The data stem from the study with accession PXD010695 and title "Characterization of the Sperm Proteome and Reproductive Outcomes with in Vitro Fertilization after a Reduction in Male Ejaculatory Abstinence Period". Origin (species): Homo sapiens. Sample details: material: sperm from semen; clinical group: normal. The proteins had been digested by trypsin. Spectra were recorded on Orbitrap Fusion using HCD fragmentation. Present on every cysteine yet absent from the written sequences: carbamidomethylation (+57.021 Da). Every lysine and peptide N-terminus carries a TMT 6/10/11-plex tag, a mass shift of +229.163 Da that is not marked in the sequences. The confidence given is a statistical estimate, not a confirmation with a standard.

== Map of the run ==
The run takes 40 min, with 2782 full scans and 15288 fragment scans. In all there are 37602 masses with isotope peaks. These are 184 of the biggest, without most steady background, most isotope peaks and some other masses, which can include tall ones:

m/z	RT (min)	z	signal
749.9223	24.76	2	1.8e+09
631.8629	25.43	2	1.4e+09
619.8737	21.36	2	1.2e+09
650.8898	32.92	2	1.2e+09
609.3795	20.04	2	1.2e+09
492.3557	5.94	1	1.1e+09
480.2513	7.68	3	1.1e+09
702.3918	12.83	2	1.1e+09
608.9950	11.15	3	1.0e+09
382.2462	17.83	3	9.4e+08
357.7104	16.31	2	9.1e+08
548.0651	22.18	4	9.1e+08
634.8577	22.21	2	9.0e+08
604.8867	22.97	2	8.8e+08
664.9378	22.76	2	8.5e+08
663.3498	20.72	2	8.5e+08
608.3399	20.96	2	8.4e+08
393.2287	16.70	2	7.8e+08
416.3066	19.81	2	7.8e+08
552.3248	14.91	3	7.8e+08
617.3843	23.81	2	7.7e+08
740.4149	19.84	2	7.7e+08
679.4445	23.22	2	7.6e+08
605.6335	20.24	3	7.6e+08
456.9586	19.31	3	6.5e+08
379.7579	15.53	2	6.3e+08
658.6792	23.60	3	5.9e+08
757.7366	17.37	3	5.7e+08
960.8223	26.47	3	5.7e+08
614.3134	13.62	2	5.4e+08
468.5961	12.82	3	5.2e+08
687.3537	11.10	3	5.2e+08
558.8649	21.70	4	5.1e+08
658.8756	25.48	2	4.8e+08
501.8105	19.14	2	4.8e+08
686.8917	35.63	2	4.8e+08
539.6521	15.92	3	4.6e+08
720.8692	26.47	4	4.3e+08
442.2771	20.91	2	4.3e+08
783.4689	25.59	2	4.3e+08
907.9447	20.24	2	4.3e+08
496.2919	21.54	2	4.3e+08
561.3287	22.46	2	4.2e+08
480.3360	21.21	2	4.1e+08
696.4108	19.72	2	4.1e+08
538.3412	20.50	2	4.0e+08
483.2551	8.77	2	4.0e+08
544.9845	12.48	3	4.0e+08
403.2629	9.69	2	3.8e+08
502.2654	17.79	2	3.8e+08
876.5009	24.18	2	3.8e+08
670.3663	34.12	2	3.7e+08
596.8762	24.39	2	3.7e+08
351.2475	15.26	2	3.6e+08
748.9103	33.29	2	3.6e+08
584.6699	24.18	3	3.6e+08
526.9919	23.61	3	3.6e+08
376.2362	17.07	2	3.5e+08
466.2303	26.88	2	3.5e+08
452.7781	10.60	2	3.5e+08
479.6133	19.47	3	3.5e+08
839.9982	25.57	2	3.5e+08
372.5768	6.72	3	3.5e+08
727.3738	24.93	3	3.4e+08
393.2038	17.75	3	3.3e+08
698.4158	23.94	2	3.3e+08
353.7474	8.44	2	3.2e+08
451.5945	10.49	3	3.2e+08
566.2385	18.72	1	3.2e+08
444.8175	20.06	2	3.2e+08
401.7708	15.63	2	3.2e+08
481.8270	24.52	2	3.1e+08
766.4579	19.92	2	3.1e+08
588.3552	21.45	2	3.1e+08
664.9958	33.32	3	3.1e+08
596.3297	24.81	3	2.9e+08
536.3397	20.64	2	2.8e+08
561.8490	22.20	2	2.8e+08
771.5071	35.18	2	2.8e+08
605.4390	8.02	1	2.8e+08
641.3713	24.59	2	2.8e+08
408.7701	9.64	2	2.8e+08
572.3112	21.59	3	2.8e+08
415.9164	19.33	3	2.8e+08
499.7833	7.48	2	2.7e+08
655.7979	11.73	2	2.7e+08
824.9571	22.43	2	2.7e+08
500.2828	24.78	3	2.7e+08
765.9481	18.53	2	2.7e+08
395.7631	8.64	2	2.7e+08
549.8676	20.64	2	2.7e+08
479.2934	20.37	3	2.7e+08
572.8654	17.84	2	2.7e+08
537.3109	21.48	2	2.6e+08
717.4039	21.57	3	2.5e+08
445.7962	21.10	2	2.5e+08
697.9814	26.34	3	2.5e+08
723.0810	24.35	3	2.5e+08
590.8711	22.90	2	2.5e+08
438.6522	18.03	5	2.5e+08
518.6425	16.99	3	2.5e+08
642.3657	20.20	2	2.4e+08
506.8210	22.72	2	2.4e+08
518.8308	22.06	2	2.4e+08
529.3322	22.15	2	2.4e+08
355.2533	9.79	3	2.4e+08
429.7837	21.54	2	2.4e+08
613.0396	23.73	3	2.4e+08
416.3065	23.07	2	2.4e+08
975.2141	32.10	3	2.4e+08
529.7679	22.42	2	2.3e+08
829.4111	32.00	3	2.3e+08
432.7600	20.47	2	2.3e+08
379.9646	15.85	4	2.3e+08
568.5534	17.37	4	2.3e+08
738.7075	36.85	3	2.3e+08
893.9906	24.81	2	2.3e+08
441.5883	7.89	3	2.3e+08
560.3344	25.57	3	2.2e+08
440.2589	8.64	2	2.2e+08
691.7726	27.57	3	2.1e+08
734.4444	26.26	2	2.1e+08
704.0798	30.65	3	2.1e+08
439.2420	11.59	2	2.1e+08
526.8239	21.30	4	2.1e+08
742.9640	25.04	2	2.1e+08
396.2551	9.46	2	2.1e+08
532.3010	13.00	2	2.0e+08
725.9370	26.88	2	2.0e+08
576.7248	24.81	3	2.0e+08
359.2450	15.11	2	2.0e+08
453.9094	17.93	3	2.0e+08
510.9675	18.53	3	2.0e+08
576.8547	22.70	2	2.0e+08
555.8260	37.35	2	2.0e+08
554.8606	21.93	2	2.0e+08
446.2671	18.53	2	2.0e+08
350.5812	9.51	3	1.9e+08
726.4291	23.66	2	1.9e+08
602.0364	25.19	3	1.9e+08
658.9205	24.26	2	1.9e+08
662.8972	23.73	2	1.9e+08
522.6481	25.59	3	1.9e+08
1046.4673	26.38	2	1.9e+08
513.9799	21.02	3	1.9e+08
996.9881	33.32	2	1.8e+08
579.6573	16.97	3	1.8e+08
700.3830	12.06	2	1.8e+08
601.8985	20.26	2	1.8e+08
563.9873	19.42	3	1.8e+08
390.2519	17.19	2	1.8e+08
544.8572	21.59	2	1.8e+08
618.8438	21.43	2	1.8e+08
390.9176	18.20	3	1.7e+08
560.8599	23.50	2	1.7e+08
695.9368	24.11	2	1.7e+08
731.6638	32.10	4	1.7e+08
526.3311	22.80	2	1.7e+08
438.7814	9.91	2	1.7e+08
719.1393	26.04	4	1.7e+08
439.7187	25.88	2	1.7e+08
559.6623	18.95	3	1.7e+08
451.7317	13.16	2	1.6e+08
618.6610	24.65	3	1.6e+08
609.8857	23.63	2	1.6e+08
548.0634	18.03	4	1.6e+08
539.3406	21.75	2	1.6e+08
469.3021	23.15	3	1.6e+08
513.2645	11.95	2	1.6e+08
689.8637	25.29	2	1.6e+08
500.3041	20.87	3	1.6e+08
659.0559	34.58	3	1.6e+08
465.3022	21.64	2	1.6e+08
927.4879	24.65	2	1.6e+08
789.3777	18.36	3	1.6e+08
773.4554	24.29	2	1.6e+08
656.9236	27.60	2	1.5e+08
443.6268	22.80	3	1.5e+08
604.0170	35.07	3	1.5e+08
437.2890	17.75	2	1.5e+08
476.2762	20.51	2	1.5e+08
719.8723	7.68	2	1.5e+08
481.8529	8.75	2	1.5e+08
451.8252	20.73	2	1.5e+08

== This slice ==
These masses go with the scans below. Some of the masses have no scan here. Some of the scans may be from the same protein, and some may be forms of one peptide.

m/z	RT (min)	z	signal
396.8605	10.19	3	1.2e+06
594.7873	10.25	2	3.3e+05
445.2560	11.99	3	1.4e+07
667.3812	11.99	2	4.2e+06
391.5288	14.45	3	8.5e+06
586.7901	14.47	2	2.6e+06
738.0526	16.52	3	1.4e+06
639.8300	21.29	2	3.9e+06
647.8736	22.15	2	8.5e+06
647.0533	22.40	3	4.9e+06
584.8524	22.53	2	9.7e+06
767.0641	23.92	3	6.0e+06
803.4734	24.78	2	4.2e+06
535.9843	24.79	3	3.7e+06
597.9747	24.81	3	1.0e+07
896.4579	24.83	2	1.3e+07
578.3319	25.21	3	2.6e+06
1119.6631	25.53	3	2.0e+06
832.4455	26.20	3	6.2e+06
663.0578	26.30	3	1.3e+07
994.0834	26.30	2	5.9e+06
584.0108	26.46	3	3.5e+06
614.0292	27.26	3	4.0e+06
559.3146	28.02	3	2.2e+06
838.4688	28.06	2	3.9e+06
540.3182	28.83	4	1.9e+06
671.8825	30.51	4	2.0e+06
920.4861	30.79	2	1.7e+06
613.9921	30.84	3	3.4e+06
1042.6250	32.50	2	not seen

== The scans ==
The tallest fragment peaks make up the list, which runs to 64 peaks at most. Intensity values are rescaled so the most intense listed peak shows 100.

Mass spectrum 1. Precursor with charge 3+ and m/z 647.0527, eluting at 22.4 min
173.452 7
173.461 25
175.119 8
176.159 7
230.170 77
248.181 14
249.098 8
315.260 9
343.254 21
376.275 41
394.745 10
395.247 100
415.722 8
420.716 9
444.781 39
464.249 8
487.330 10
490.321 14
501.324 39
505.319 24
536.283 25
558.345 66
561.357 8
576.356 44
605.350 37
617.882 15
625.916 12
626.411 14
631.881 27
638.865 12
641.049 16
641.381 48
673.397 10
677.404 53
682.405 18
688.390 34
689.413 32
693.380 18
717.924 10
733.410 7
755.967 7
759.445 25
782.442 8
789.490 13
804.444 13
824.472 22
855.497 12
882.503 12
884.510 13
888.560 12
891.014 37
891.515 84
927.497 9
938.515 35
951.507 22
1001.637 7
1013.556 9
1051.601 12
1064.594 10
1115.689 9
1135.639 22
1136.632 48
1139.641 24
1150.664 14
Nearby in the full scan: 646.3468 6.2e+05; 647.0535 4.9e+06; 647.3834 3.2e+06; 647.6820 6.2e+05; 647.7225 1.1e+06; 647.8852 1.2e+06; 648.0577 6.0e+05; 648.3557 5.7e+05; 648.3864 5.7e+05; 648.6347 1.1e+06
Suggested sequence: SKDVINFTAEK [near certain]
Source protein: Molybdopterin synthase catalytic subunit (MOCS2, O96007)
Peak identities:
ion	m/z
y1	376.275
y2	505.319
y3	576.356
y4	677.404
y5	824.472
y6	938.515
y7	1051.601
y8	1150.664
b3	789.490
b3^2	395.247
b4	888.560
b4^2	444.781
b5	1001.637
b5^2	501.324
b6	1115.689
b6^2	558.345
b7^2	631.881
b8^2	682.405
b9^2	717.924
b10^2	782.442
b8-H2O^2	673.397
precursor-H2O^3	641.049
precursor-NH3^3	641.381
intact tag	230.170

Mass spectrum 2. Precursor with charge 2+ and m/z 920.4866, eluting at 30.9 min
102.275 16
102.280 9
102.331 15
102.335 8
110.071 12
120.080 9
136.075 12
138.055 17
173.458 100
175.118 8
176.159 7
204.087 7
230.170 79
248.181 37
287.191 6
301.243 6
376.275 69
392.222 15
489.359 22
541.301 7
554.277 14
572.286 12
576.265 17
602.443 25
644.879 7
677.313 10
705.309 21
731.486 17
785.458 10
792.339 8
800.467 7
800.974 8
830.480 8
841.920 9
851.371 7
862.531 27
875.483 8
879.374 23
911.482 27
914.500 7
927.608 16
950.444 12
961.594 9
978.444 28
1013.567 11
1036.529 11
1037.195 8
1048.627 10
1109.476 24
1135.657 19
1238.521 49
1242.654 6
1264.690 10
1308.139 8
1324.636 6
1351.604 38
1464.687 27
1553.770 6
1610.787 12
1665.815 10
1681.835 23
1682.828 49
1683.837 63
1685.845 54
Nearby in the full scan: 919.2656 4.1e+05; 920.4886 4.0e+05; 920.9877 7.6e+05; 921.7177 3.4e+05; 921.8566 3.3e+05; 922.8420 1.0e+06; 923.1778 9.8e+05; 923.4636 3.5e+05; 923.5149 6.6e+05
Suggested sequence: GCEESSVMELLK [near certain]
Source protein: Coiled-coil domain-containing protein 196 (CCDC196, A0A1B0GTZ2)
Peak identities:
ion	m/z
y1	376.275
y2	489.359
y3	602.443
y4	731.486
y5	862.531
y6	961.594
y7	1048.627
y8	1135.657
y9	1264.690
y11	1553.770
b1	287.191
b3	576.265
b4	705.309
b5	792.339
b6	879.374
b7	978.444
b8	1109.476
b9	1238.521
b10	1351.604
b11	1464.687
a4	677.313
a6	851.371
a7	950.444
precursor-H2O^2	911.482
intact tag	230.170

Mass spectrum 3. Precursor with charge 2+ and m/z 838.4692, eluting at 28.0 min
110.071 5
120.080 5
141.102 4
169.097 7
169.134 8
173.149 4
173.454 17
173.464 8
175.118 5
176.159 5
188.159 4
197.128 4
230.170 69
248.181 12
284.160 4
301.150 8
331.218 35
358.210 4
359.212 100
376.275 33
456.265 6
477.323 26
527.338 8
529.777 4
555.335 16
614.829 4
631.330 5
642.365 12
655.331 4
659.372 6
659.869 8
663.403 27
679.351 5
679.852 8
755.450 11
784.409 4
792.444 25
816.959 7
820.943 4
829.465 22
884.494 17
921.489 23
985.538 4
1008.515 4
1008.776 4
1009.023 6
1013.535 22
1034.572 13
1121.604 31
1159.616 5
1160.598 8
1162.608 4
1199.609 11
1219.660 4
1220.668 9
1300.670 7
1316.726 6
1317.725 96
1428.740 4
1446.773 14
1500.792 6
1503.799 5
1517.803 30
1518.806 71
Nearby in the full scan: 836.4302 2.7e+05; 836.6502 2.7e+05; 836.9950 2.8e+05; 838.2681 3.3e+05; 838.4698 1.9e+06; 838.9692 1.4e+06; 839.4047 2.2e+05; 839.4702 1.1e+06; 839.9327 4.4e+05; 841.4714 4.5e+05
Suggested sequence: EPVSLEEWTK [near certain]
Source protein: TBC1 domain family member 15 (TBC1D15, Q8TC07)
Peak identities:
ion	m/z
y1	376.275
y2	477.323
y3	663.403
y4	792.444
y5	921.489
y6	1034.572
y7	1121.604
y8	1220.668
y9	1317.725
y9^2	659.372
b1	359.212
b2	456.265
b3	555.335
b4	642.365
b5	755.450
b6	884.494
b7	1013.535
b8	1199.609
b9	1300.670
a1	331.218
a3	527.338
a7	985.538
precursor-H2O^2	829.465
internal PV-CO	169.134
internal PV	197.128
internal PVS	284.160
internal PVSLEE	655.331
intact tag	230.170
y9^2 iso1	659.869

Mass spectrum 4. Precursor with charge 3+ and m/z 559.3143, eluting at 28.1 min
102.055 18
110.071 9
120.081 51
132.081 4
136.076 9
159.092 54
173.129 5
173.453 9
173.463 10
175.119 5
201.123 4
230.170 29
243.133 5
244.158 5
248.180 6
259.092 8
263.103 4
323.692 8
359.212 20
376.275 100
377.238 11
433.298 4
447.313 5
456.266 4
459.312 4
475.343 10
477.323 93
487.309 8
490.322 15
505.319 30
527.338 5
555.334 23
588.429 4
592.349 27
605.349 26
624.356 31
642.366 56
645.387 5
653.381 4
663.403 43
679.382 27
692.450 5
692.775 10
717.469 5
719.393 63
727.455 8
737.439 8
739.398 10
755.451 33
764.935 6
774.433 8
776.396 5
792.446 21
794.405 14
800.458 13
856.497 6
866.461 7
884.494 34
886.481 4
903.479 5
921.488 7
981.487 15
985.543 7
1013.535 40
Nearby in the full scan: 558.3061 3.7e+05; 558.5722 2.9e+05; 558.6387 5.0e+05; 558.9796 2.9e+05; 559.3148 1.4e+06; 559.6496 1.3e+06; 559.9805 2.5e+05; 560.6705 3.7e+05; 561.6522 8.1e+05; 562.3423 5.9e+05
Same neutral mass as scan 3, in a different charge state and at about the same time. Shared peaks include scan 3's b5, b6, b7, y1, y2, y3, y4 and y5.
Suggested sequence: EPVSLEEWTK [near certain]
Source protein: TBC1 domain family member 15 (TBC1D15, Q8TC07)
Peak identities:
ion	m/z
y1	376.275
y2	477.323
y3	663.403
y4	792.446
y5	921.488
b1	359.212
b2	456.266
b3	555.334
b4	642.366
b5	755.451
b6	884.494
b7	1013.535
y2-H2O	459.312
y3-H2O	645.387
y3-NH3^2	323.692
y4-H2O	774.433
y5-H2O	903.479
b4-H2O	624.356
b5-H2O	737.439
a3	527.338
a5	727.455
a6	856.497
a7	985.543
internal SL-CO	173.129
internal SL	201.123
internal LE	243.133
internal EE	259.092
E immonium	102.055
W immonium	159.092
intact tag	230.170

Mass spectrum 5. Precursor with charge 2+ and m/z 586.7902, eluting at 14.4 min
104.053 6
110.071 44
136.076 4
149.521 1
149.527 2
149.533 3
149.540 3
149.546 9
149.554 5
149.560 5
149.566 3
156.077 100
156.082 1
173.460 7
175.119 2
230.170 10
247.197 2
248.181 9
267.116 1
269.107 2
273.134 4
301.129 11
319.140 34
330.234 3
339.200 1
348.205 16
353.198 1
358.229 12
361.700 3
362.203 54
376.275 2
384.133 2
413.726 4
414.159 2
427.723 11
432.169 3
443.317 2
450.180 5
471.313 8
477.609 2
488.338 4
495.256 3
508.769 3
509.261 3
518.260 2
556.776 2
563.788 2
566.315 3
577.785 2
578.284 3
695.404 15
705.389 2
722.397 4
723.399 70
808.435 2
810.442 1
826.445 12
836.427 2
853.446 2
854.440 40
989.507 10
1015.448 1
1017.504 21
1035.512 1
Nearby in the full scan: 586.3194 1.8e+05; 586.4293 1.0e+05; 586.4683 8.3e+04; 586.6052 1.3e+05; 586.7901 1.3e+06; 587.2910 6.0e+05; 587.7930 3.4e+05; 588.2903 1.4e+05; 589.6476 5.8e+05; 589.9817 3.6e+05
Suggested sequence: QIDHMYH [very likely]
Source protein: Long-chain-fatty-acid--CoA ligase ACSBG2 (ACSBG2, Q5FVE4)
Peak identities:
ion	m/z
y1	156.077
y2	319.140
y3	450.180
b1	358.229
b2	471.313
b4	723.399
b4^2	362.203
b5	854.440
b5^2	427.723
b6	1017.504
y2-H2O	301.129
y3-H2O	432.169
b4-H2O	705.389
b4-H2O^2	353.198
b5-H2O	836.427
a1	330.234
a2	443.317
a4	695.404
a5	826.445
a6	989.507
precursor-H2O^2	577.785
internal HM	269.107
internal DHM	384.133
M immonium	104.053
H immonium	110.071
Y immonium	136.076
intact tag	230.170
precursor-H2O^2 iso1	578.284

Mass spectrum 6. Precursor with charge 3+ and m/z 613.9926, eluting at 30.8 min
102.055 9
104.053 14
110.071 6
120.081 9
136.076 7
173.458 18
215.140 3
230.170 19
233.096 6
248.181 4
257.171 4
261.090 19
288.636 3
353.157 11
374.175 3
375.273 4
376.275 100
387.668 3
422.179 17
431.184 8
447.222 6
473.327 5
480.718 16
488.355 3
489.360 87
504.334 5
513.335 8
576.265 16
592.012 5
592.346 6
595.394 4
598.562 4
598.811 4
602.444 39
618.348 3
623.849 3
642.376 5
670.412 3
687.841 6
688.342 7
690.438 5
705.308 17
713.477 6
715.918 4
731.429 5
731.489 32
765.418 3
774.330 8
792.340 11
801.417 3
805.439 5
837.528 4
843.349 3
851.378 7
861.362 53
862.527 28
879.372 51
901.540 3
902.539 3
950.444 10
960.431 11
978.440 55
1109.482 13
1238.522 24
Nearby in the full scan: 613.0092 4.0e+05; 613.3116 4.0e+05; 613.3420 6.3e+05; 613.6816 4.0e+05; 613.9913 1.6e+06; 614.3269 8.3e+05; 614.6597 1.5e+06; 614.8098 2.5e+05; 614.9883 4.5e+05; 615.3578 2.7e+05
The same neutral mass as scan 2, at another charge and at about the same time. Shared peaks include that scan's b7, b8, b9, y1, y2, y3, y4 and y5.
Suggested sequence: GCEESSVMELLK [near certain]
Source protein: Coiled-coil domain-containing protein 196 (CCDC196, A0A1B0GTZ2)
Peak identities:
ion	m/z
y1	376.275
y2	489.360
y3	602.444
y4	731.489
y5	862.527
b2	447.222
b3	576.265
b4	705.308
b5	792.340
b6	879.372
b7	978.440
b8	1109.482
b9	1238.522
y4-H2O	713.477
y9-H2O^2	623.849
b5-H2O	774.330
b6-H2O	861.362
b7-H2O	960.431
a6	851.378
a7	950.444
internal ME-CO	233.096
internal ME	261.090
internal MEL	374.175
E immonium	102.055
M immonium	104.053
intact tag	230.170

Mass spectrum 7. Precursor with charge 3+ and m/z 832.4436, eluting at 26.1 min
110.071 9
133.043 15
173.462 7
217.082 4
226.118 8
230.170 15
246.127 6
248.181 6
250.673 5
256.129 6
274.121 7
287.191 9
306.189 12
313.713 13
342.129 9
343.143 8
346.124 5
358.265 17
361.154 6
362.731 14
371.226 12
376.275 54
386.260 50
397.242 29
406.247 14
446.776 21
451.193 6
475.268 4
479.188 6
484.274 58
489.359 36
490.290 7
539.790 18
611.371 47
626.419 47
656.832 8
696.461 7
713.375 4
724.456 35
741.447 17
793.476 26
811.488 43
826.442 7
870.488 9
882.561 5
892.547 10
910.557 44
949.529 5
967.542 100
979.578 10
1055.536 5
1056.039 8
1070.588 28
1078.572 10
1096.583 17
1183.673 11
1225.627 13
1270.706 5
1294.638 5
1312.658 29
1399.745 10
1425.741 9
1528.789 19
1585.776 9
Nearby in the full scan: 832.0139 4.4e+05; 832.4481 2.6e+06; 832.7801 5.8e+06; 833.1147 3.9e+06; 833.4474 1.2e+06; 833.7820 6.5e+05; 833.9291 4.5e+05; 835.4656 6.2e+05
Suggested sequence: GVPQLSVCLSEEPEDHIK [near certain]
Source protein: Sperm-associated antigen 6 (SPAG6, O75602)
Peak identities:
ion	m/z
y1	376.275
y2	489.359
y3	626.419
y3^2	313.713
y4	741.447
y4^2	371.226
y5	870.488
y6	967.542
y6^2	484.274
y7	1096.583
y8	1225.627
y9	1312.658
y9^2	656.832
y10	1425.741
y10^2	713.375
y11	1585.776
y16^2	1055.536
b1	287.191
b2	386.260
b4	611.371
b5	724.456
b6	811.488
b7	910.557
b8	1070.588
b9	1183.673
b10	1270.706
b11	1399.745
b12	1528.789
y6-H2O	949.529
y6-H2O^2	475.268
y7-H2O	1078.572
y7-H2O^2	539.790
y9-H2O	1294.638
b6-H2O	793.476
b7-H2O	892.547
a2	358.265
a5	696.461
a7	882.561
precursor-H2O^3	826.442
internal SE	217.082
internal PQ	226.118
internal CL-CO	246.127
internal CL	274.121
internal PED	342.129
internal CLS-H2O	343.143
internal SEE	346.124
internal CLS	361.154
internal PEDH	479.188
H immonium	110.071
C(cam) immonium	133.043
intact tag	230.170
y16^2 iso1	1056.039

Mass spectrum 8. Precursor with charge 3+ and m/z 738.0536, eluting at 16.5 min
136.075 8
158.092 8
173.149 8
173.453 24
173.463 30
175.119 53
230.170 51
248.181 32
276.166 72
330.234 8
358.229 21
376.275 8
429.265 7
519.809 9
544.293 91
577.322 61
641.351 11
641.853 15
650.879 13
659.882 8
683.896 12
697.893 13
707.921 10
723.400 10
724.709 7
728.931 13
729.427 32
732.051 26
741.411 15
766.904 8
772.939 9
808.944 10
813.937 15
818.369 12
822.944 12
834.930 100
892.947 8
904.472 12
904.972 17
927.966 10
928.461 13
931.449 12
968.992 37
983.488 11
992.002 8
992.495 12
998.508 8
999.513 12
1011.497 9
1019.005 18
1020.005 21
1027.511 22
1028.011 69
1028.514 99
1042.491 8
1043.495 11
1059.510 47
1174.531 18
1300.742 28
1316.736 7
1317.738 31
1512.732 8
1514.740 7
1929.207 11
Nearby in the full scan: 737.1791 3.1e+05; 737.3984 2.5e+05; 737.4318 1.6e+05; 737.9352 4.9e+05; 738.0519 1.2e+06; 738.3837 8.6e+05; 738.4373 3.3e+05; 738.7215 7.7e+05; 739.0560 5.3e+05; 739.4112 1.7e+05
Suggested sequence: QAN(deam)HKDQLSYYETR [near certain]
Source protein: Testis-specific expressed protein 55 (TEX55, Q96M34)
Peak identities:
ion	m/z
y1	175.119
y2	276.166
y6	818.369
y7	931.449
y8	1059.510
y9	1174.531
y11^2	834.930
y13^2	927.966
b1	358.229
b2	429.265
b3	544.293
b5^2	519.809
b6^2	577.322
b7^2	641.351
b8^2	697.893
b9^2	741.411
b10^2	822.944
b11^2	904.472
b12^2	968.992
y1-NH3	158.092
y8-NH3	1042.491
b10-H2O^2	813.937
a1	330.234
precursor-H2O^3	732.051
Y immonium	136.075
intact tag	230.170
b7^2 iso1	641.853
b11^2 iso1	904.972
y13^2 iso1	928.461

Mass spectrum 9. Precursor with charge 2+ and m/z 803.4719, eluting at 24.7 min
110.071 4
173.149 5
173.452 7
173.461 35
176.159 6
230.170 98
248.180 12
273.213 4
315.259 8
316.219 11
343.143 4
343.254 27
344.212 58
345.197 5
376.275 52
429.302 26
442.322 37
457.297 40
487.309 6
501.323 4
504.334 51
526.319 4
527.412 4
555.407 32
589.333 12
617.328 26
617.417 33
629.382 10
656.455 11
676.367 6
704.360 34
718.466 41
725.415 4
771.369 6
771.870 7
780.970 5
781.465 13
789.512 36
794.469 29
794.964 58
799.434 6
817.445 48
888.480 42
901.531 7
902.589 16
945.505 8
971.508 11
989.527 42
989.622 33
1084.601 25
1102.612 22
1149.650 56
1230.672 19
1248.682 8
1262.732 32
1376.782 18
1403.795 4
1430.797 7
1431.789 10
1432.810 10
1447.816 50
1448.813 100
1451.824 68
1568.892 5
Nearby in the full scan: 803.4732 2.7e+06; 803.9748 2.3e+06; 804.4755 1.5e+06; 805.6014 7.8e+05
Suggested sequence: NICSLATIQK [near certain]
Source protein: WD repeat domain phosphoinositide-interacting protein 2 (WIPI2, Q9Y4P8)
Peak identities:
ion	m/z
y1	376.275
y2	504.334
y3	617.417
y4	718.466
y6	902.589
y7	989.622
y8	1149.650
y9	1262.732
b1	344.212
b2	457.297
b3	617.328
b4	704.360
b5	817.445
b6	888.480
b7	989.527
b8	1102.612
b9	1230.672
y2-NH3	487.309
b5-H2O	799.434
b8-H2O	1084.601
a1	316.219
a2	429.302
a3	589.333
a4	676.367
precursor-H2O^2	794.469
precursor-NH3^2	794.964
intact tag	230.170

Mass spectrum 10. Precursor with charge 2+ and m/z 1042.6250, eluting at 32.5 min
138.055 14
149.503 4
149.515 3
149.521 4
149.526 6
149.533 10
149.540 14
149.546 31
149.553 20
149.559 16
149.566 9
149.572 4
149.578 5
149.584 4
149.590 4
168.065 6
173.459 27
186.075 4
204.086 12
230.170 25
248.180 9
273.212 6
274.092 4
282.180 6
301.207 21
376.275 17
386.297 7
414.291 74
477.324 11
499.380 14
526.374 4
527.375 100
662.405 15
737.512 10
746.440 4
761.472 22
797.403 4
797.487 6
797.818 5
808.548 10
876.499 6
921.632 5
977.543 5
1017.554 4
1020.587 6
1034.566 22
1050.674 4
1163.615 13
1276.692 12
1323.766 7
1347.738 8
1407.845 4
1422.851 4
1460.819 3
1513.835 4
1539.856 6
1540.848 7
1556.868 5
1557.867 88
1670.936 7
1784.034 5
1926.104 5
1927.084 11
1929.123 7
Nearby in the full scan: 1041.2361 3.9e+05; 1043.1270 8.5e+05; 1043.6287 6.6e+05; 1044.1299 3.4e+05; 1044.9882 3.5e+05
Suggested sequence: ALIPLALEGTDVGQTK [near certain]
Source protein: Protein unc-45 homolog A (UNC45A, Q9H3U1)
Peak identities:
ion	m/z
y1	376.275
y2	477.324
y4	662.405
y5	761.472
y6	876.499
y7	977.543
y8	1034.566
y9	1163.615
y10	1276.692
y11	1347.738
y12	1460.819
y13	1557.867
y15	1784.034
b1	301.207
b2	414.291
b3	527.375
b5	737.512
b6	808.548
b7	921.632
b8	1050.674
b11	1323.766
b12	1422.851
y13-H2O	1539.856
y13-NH3	1540.848
a1	273.212
a2	386.297
a3	499.380
internal PLA	282.180
intact tag	230.170

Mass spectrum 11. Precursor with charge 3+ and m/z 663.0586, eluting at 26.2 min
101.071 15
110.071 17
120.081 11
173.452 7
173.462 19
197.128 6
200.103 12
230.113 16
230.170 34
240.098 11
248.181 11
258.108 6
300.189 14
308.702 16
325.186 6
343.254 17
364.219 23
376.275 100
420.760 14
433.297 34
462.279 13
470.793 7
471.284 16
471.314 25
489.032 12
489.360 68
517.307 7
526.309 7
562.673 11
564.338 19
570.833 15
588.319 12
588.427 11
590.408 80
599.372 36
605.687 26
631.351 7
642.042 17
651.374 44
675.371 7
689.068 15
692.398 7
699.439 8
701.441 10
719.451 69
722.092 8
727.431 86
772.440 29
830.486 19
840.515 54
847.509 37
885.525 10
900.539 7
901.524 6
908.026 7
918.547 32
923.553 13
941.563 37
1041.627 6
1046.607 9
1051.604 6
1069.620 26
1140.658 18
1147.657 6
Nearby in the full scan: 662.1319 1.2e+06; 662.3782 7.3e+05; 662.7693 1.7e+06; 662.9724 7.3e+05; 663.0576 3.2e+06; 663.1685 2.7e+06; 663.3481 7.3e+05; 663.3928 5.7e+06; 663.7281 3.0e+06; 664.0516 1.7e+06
Suggested sequence: LQQQLTQAQETLK [near certain]
Source protein: Transducin beta-like protein 2 (TBL2, Q9Y4P3)
Peak identities:
ion	m/z
y1	376.275
y2	489.360
y3	590.408
y4	719.451
y5	847.509
y6	918.547
y7	1046.607
y8	1147.657
b1	343.254
b2	471.314
b3	599.372
b4	727.431
b5	840.515
b6	941.563
b7	1069.620
b8	1140.658
y4-H2O	701.441
y5-NH3	830.486
y6-H2O	900.539
y6-NH3	901.524
b6-H2O	923.553
b7-H2O	1051.604
a4	699.439
a7	1041.627
internal QA	200.103
internal TQ	230.113
internal QE-H2O	240.098
internal QE	258.108
Q immonium	101.071
intact tag	230.170

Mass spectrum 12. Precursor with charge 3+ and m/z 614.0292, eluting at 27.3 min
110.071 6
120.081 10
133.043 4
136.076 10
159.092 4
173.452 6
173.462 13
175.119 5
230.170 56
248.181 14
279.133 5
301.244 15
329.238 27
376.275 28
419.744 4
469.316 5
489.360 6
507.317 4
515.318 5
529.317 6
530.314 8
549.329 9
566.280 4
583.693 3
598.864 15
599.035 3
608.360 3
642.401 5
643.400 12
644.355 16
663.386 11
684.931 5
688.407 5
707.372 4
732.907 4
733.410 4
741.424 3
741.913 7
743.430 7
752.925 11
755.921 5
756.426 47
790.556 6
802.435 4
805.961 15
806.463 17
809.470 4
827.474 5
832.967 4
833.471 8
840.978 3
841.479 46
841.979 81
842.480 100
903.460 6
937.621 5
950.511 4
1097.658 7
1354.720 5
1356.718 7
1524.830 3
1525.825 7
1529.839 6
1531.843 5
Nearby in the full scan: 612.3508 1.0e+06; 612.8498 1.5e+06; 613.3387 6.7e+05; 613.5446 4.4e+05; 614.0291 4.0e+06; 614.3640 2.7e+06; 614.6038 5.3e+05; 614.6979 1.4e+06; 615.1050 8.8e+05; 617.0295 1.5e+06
Suggested sequence: VWEVCFGKK [near certain]
Source protein: Transducin beta-like protein 2 (TBL2, Q9Y4P3)
Peak identities:
ion	m/z
y1	376.275
y3	790.556
y4	937.621
y4^2	469.316
y5	1097.658
y5^2	549.329
y6^2	598.864
y7^2	663.386
y8^2	756.426
b1	329.238
b2	515.318
b3	644.355
b4	743.430
b5	903.460
b8^2	732.907
a1	301.244
precursor-NH3^3	608.360
F immonium	120.081
C(cam) immonium	133.043
W immonium	159.092
intact tag	230.170
b8^2 iso1	733.410

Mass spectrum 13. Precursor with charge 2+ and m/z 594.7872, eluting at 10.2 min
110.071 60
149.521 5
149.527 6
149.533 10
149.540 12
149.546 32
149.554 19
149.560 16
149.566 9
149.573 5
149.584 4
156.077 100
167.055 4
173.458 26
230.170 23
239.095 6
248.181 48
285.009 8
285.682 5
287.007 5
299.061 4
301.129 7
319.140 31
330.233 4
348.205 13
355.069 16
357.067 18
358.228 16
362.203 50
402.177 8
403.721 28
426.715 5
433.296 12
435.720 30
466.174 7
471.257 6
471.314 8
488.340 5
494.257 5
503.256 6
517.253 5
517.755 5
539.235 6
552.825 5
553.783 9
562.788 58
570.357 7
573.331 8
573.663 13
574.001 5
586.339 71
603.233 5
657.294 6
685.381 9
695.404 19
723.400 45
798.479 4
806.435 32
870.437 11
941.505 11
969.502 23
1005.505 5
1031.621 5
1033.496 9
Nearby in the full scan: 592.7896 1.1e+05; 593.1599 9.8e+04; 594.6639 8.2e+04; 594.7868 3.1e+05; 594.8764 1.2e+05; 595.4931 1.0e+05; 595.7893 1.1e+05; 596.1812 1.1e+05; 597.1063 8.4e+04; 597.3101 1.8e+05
Against scan 5, the neutral mass is about 15.99 Da heavier. Recurring here: that scan's b1, b2, b4, b4^2, y1 and y2. Shifted by that mass, divided by the ion's charge: scan 5's b5 to 870.437, b5^2 to 435.720, b6 to 1033.496, y3 to 466.174.
Suggested sequence: QIDHM(ox)YH [near certain]
Source protein: Long-chain-fatty-acid--CoA ligase ACSBG2 (ACSBG2, Q5FVE4)
Peak identities:
ion	m/z
y1	156.077
y2	319.140
y3	466.174
y4	603.233
b1	358.228
b2	471.314
b3	586.339
b4	723.400
b4^2	362.203
b5	870.437
b5^2	435.720
b6	1033.496
b6^2	517.253
y2-H2O	301.129
y3-CH4SO	402.177
y4-CH4SO	539.235
b5-CH4SO	806.435
b5-H2O^2	426.715
b6-CH4SO	969.502
a1	330.233
a4	695.404
a6	1005.505
precursor-CH4SO^2	562.788
H immonium	110.071
intact tag	230.170
b6^2 iso1	517.755

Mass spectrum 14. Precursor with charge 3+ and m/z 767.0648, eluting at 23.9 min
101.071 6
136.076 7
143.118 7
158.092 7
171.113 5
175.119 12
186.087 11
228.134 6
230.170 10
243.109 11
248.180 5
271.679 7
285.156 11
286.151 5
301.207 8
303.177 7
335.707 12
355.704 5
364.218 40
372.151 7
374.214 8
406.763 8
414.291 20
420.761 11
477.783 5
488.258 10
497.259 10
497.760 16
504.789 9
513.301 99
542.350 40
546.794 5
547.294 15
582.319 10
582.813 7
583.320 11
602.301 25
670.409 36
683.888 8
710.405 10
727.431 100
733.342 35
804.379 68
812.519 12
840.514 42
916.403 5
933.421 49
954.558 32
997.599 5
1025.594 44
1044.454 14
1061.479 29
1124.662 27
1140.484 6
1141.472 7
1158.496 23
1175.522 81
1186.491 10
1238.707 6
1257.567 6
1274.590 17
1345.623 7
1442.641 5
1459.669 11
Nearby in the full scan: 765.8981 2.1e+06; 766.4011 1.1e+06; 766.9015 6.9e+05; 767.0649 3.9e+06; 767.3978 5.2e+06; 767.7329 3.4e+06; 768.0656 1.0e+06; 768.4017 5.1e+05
Suggested sequence: AIQQGINAVNQEAMNNAQR [near certain]
Source protein: Long-chain-fatty-acid--CoA ligase ACSBG2 (ACSBG2, Q5FVE4)
Peak identities:
ion	m/z
y1	175.119
y2	303.177
y3	374.214
y4	488.258
y5	602.301
y6	733.342
y7	804.379
y8	933.421
y9	1061.479
y10	1175.522
y11	1274.590
y12	1345.623
y13	1459.669
b1	301.207
b2	414.291
b3	542.350
b4	670.409
b5	727.431
b6	840.514
b7	954.558
b8	1025.594
b9	1124.662
b10	1238.707
y1-NH3	158.092
y2-NH3	286.151
y9-NH3	1044.454
y10-NH3	1158.496
y11-NH3	1257.567
y13-NH3	1442.641
b5-NH3	710.405
a6	812.519
a8	997.599
internal GI-CO	143.118
internal GI	171.113
internal QG	186.087
internal IN	228.134
internal NQ	243.109
internal GIN	285.156
internal NQE	372.151
Q immonium	101.071
intact tag	230.170

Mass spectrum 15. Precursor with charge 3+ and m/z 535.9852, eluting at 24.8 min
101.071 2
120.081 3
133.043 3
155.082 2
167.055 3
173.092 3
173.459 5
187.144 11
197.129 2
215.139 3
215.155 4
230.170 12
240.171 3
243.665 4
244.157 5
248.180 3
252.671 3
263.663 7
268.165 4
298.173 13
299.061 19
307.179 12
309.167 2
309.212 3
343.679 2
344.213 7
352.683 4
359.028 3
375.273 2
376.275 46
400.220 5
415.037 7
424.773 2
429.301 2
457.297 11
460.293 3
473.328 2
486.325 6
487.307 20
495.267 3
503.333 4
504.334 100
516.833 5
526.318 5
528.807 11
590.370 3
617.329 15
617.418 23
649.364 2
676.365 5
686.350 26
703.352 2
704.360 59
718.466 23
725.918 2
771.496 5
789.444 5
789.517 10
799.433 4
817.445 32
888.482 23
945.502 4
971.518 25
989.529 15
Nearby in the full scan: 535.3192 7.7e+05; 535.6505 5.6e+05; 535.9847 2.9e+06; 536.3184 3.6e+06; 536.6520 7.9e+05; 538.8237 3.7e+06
The same neutral mass as scan 9, at another charge and at about the same time. Recurring here: that scan's b4, b5, b6, b7, y1, y2, y3 and y4.
Suggested sequence: NICSLATIQK [near certain]
Source protein: WD repeat domain phosphoinositide-interacting protein 2 (WIPI2, Q9Y4P8)
Peak identities:
ion	m/z
y1	376.275
y2	504.334
y2^2	252.671
y3	617.418
y3^2	309.212
y4	718.466
b1	344.213
b2	457.297
b3	617.329
b4	704.360
b5	817.445
b6	888.482
b7	989.529
y2-H2O	486.325
y2-NH3	487.307
y2-NH3^2	244.157
y5-H2O	771.496
b4-H2O	686.350
b5-H2O	799.433
b7-H2O	971.518
a2	429.301
a4	676.365
a5	789.444
internal AT-H2O	155.082
internal AT	173.092
internal TI-CO	187.144
internal TI-H2O	197.129
internal TI	215.139
Q immonium	101.071
C(cam) immonium	133.043
intact tag	230.170

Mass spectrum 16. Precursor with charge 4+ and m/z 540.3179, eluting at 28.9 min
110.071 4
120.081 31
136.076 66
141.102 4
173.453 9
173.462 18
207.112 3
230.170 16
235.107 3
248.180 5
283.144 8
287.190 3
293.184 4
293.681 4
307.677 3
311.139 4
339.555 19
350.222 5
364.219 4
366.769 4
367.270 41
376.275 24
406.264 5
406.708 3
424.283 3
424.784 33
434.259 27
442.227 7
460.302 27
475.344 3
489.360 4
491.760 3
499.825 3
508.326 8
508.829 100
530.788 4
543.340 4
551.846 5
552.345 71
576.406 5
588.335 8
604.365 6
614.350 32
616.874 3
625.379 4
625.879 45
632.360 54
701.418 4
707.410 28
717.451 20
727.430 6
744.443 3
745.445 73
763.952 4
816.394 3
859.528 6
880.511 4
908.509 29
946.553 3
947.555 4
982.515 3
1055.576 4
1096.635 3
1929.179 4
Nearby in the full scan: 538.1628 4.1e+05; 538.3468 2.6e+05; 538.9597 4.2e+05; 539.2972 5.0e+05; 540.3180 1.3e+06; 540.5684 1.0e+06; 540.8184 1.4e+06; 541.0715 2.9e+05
Suggested sequence: unidentified

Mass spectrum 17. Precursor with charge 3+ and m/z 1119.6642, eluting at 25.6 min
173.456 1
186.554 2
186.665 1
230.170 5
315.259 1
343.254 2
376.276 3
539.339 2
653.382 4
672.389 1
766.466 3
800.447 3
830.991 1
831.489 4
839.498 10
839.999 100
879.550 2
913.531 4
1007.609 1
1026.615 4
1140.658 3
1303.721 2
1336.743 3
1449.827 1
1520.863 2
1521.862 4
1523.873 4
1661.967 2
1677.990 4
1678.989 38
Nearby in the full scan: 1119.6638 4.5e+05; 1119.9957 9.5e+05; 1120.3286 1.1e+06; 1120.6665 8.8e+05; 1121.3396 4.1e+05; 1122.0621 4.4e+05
Suggested sequence: unassigned

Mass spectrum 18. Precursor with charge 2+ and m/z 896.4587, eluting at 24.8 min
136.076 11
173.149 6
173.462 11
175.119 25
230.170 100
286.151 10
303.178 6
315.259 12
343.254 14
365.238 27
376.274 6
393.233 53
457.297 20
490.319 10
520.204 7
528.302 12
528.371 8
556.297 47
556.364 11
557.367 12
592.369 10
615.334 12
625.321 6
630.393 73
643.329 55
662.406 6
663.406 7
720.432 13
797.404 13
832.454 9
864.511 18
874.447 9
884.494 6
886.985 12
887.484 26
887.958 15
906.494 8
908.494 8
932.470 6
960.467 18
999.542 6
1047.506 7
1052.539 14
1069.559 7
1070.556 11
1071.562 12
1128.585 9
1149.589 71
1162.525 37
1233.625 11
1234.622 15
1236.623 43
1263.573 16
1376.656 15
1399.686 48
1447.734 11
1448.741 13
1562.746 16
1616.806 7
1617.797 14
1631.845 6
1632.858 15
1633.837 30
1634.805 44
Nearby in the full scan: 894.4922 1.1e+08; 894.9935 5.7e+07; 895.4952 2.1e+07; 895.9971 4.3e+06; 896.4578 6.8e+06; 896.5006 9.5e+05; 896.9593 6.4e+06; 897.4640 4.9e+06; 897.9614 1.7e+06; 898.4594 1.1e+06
Suggested sequence: YYSPGYSDTLLQR [near certain]
Source protein: Sperm-associated antigen 6 (SPAG6, O75602)
Peak identities:
ion	m/z
y1	175.119
y2	303.178
y5	630.393
y7	832.454
y9	1052.539
y10	1149.589
y11	1236.623
y12	1399.686
b1	393.233
b2	556.297
b3	643.329
b5	797.404
b6	960.467
b7	1047.506
b8	1162.525
b9	1263.573
b10	1376.656
b12	1617.797
y2-NH3	286.151
b3-H2O	625.321
a1	365.238
a2	528.302
a3	615.334
a6	932.470
internal PGYSD	520.204
Y immonium	136.076
intact tag	230.170

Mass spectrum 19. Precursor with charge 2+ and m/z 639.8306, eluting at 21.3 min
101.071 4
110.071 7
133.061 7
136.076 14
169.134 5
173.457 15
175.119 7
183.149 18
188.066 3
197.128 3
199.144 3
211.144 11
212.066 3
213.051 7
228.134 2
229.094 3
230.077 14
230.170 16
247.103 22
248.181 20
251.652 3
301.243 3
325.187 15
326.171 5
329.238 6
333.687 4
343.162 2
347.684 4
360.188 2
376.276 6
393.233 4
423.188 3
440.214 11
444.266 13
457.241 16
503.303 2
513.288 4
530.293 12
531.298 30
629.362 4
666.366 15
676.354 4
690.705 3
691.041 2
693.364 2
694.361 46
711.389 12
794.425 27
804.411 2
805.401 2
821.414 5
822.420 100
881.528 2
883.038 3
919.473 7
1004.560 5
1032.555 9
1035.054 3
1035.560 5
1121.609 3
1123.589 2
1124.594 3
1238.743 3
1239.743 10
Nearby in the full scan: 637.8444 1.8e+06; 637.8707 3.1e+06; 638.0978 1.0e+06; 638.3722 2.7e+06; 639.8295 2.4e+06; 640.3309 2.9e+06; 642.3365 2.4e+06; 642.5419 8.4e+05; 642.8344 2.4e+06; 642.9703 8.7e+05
Suggested sequence: VDSYQPLNN [near certain]
Source protein: Sperm-associated antigen 6 (SPAG6, O75602)
Peak identities:
ion	m/z
y1	133.061
y2	247.103
y3	360.188
y4	457.241
b1	329.238
b2	444.266
b3	531.298
b4	694.361
b5	822.420
b6	919.473
b7	1032.555
y2-H2O	229.094
y2-NH3	230.077
y3-NH3	343.162
y4-NH3	440.214
b3-H2O	513.288
b4-H2O	676.354
b5-H2O	804.411
b5-NH3	805.401
a1	301.243
a3	503.303
a4	666.366
a5	794.425
a7	1004.560
internal PL-CO	183.149
internal PL	211.144
internal LN	228.134
internal PLN	325.187
Q immonium	101.071
Y immonium	136.076
intact tag	230.170

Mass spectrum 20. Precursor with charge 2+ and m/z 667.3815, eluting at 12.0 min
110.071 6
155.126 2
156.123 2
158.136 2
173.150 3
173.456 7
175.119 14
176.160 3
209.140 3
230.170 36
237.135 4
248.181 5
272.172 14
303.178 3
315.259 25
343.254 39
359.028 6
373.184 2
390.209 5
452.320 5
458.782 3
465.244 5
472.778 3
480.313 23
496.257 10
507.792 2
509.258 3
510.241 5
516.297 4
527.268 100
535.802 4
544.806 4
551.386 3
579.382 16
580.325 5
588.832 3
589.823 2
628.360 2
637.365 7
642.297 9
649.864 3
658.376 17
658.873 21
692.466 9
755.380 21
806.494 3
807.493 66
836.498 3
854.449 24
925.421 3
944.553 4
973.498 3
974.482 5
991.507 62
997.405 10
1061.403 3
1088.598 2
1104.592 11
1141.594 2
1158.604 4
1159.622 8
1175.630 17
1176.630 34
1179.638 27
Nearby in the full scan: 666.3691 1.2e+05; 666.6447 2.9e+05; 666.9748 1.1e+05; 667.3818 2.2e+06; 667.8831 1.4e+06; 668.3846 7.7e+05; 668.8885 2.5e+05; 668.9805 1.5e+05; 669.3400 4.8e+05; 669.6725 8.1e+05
Suggested sequence: IHVIDHSGAR [near certain]
Source protein: Tubulin-folding cofactor B (TBCB, Q99426)
Peak identities:
ion	m/z
y1	175.119
y3	303.178
y4	390.209
y5	527.268
y6	642.297
y7	755.380
y8	854.449
y9	991.507
y9^2	496.257
b1	343.254
b2	480.313
b3	579.382
b4	692.466
b5	807.493
b6	944.553
b6^2	472.778
b7^2	516.297
b8	1088.598
b8^2	544.806
b9^2	580.325
y4-NH3	373.184
y5-H2O	509.258
y5-NH3	510.241
y9-H2O	973.498
y9-NH3	974.482
b8-H2O^2	535.802
a1	315.259
a2	452.320
a3	551.386
precursor-H2O^2	658.376
precursor-NH3^2	658.873
internal HV-CO	209.140
internal HV	237.135
internal HVID	465.244
H immonium	110.071
intact tag	230.170

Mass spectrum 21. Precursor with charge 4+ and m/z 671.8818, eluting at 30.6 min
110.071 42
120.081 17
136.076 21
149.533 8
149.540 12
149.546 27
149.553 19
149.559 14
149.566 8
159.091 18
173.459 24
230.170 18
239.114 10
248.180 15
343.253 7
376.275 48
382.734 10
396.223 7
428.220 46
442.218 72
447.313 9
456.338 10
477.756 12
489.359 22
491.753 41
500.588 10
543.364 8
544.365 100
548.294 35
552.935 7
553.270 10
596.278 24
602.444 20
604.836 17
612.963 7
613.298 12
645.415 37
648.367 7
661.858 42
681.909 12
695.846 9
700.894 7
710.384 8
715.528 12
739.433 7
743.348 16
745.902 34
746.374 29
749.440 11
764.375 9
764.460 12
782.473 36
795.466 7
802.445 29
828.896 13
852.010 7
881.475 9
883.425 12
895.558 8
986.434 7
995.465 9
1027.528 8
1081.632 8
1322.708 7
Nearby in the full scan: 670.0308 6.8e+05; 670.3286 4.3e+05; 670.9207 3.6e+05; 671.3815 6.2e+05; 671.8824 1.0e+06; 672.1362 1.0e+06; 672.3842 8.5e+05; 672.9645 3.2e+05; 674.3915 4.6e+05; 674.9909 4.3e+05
Suggested sequence: QLCDHVLLNPAIWIHTPAK [very likely]
Source protein: Lipopolysaccharide-responsive and beige-like anchor protein (LRBA, P50851)
Peak identities:
ion	m/z
y1	376.275
y2	447.313
y3	544.365
y4	645.415
y5	782.473
y6	895.558
y7	1081.632
y10^2	681.909
y12^2	795.466
y13^2	852.010
b4	746.374
b5	883.425
b5^2	442.218
b6^2	491.753
b7^2	548.294
b8^2	604.836
b9	1322.708
b9^2	661.858
b10^2	710.384
b11^2	745.902
b12^2	802.445
y5-H2O	764.460
y5-H2O^2	382.734
internal HT	239.114
internal LNPA	396.223
H immonium	110.071
W immonium	159.091
intact tag	230.170

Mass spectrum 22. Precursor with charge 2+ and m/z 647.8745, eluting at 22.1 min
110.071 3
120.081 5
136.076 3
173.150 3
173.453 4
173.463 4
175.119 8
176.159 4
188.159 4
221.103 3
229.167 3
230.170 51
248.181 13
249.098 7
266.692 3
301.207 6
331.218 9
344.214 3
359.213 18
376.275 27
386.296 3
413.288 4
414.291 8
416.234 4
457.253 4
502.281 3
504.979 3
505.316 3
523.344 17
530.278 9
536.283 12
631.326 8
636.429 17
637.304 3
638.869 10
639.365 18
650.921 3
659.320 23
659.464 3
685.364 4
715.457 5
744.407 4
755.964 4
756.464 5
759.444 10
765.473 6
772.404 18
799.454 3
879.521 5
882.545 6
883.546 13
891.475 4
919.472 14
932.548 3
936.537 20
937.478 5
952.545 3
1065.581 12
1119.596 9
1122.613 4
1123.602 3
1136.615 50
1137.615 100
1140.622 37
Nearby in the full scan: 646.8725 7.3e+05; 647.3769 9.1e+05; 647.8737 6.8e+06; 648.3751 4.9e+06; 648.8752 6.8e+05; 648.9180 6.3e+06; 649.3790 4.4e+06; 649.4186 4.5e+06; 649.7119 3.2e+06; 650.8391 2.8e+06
Suggested sequence: EGNELFK [near certain]
Source protein: Protein unc-45 homolog A (UNC45A, Q9H3U1)
Peak identities:
ion	m/z
y1	376.275
y2	523.344
y3	636.429
y4	765.473
y5	879.521
y6	936.537
b1	359.213
b2	416.234
b3	530.278
b4	659.320
b5	772.404
b6	919.472
a1	331.218
a3	502.281
a4	631.326
a5	744.407
a6	891.475
precursor-H2O^2	638.869
precursor-NH3^2	639.365
F immonium	120.081
intact tag	230.170

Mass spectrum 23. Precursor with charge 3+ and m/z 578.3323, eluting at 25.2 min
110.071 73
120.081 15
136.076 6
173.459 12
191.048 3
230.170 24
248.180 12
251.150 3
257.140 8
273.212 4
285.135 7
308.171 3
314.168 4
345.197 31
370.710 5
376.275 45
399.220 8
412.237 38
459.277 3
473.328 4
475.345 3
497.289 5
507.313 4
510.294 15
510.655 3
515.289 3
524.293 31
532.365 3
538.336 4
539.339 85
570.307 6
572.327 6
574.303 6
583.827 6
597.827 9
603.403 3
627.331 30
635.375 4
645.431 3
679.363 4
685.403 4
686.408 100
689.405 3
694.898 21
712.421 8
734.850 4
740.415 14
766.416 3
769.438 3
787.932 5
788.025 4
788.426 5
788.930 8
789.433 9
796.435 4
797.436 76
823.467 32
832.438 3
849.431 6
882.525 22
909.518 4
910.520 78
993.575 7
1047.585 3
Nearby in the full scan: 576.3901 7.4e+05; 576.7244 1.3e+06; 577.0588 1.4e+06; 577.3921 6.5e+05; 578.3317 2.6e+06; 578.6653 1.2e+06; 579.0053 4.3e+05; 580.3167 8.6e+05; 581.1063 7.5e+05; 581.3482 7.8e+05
Suggested sequence: DPQGLGLHFYK [near certain]
Source protein: Nuclear pore complex protein Nup155 (NUP155, O75694)
Peak identities:
ion	m/z
y1	376.275
y2	539.339
y3	686.408
y4	823.467
y4^2	412.237
y6	993.575
y6^2	497.289
y10^2	694.898
b1	345.197
b3	570.307
b4	627.331
b5	740.415
b6	797.436
b7	910.520
b8	1047.585
b8^2	524.293
b9^2	597.827
b10^2	679.363
b8-H2O^2	515.289
a5	712.421
a6	769.438
a7	882.525
precursor-H2O^3	572.327
internal LH	251.150
internal HF-CO	257.140
internal HF	285.135
internal GLH	308.171
H immonium	110.071
F immonium	120.081
Y immonium	136.076
intact tag	230.170

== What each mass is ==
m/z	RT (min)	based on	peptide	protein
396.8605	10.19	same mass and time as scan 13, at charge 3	QIDHM(ox)YH	ACSBG2
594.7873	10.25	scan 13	QIDHM(ox)YH	ACSBG2
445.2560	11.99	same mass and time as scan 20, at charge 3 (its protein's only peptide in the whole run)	IHVIDHSGAR	TBCB (rests on one peptide)
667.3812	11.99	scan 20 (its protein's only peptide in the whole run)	IHVIDHSGAR	TBCB (rests on one peptide)
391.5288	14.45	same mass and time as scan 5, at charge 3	QIDHMYH	ACSBG2
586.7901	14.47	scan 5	QIDHMYH	ACSBG2
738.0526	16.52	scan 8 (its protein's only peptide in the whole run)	QAN(deam)HKDQLSYYETR	TEX55 (rests on one peptide)
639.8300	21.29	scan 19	VDSYQPLNN	SPAG6
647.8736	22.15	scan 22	EGNELFK	UNC45A
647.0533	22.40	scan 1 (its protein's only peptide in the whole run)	SKDVINFTAEK	MOCS2 (rests on one peptide)
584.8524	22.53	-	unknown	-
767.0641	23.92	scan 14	AIQQGINAVNQEAMNNAQR	ACSBG2
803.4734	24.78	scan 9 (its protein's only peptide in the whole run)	NICSLATIQK	WIPI2 (rests on one peptide)
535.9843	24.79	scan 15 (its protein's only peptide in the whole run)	NICSLATIQK	WIPI2 (rests on one peptide)
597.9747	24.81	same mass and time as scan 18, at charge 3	YYSPGYSDTLLQR	SPAG6
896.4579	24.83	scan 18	YYSPGYSDTLLQR	SPAG6
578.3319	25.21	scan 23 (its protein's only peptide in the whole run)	DPQGLGLHFYK	NUP155 (rests on one peptide)
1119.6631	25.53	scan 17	unknown	-
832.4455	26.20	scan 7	GVPQLSVCLSEEPEDHIK	SPAG6
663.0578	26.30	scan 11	LQQQLTQAQETLK	TBL2
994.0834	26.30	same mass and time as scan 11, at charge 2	LQQQLTQAQETLK	TBL2
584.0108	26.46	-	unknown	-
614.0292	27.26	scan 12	VWEVCFGKK	TBL2
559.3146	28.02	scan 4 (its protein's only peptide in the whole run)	EPVSLEEWTK	TBC1D15 (rests on one peptide)
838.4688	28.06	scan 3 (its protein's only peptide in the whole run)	EPVSLEEWTK	TBC1D15 (rests on one peptide)
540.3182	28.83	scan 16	unknown	-
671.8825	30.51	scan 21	QLCDHVLLNPAIWIHTPAK	LRBA
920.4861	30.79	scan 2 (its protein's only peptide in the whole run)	GCEESSVMELLK	CCDC196 (rests on one peptide)
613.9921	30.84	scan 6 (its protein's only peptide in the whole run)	GCEESSVMELLK	CCDC196 (rests on one peptide)
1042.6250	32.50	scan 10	ALIPLALEGTDVGQTK	UNC45A

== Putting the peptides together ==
- Scans 5, 13 and 14: 2 peptides of Long-chain-fatty-acid--CoA ligase ACSBG2 (ACSBG2, Q5FVE4). These scans cover residues 606-624 and 660-666 of its 666 residues.
- Scans 7, 18 and 19: 3 peptides of Sperm-associated antigen 6 (SPAG6, O75602). These scans cover residues 336-353 and 488-509 of its 509 residues.
- Scans 10 and 22: 2 peptides of Protein unc-45 homolog A (UNC45A, Q9H3U1). These scans cover residues 27-33 and 692-707 of its 944 residues.
- Scans 11 and 12: 2 peptides of Transducin beta-like protein 2 (TBL2, Q9Y4P3). These scans cover residues 255-263 and 428-440 of its 447 residues.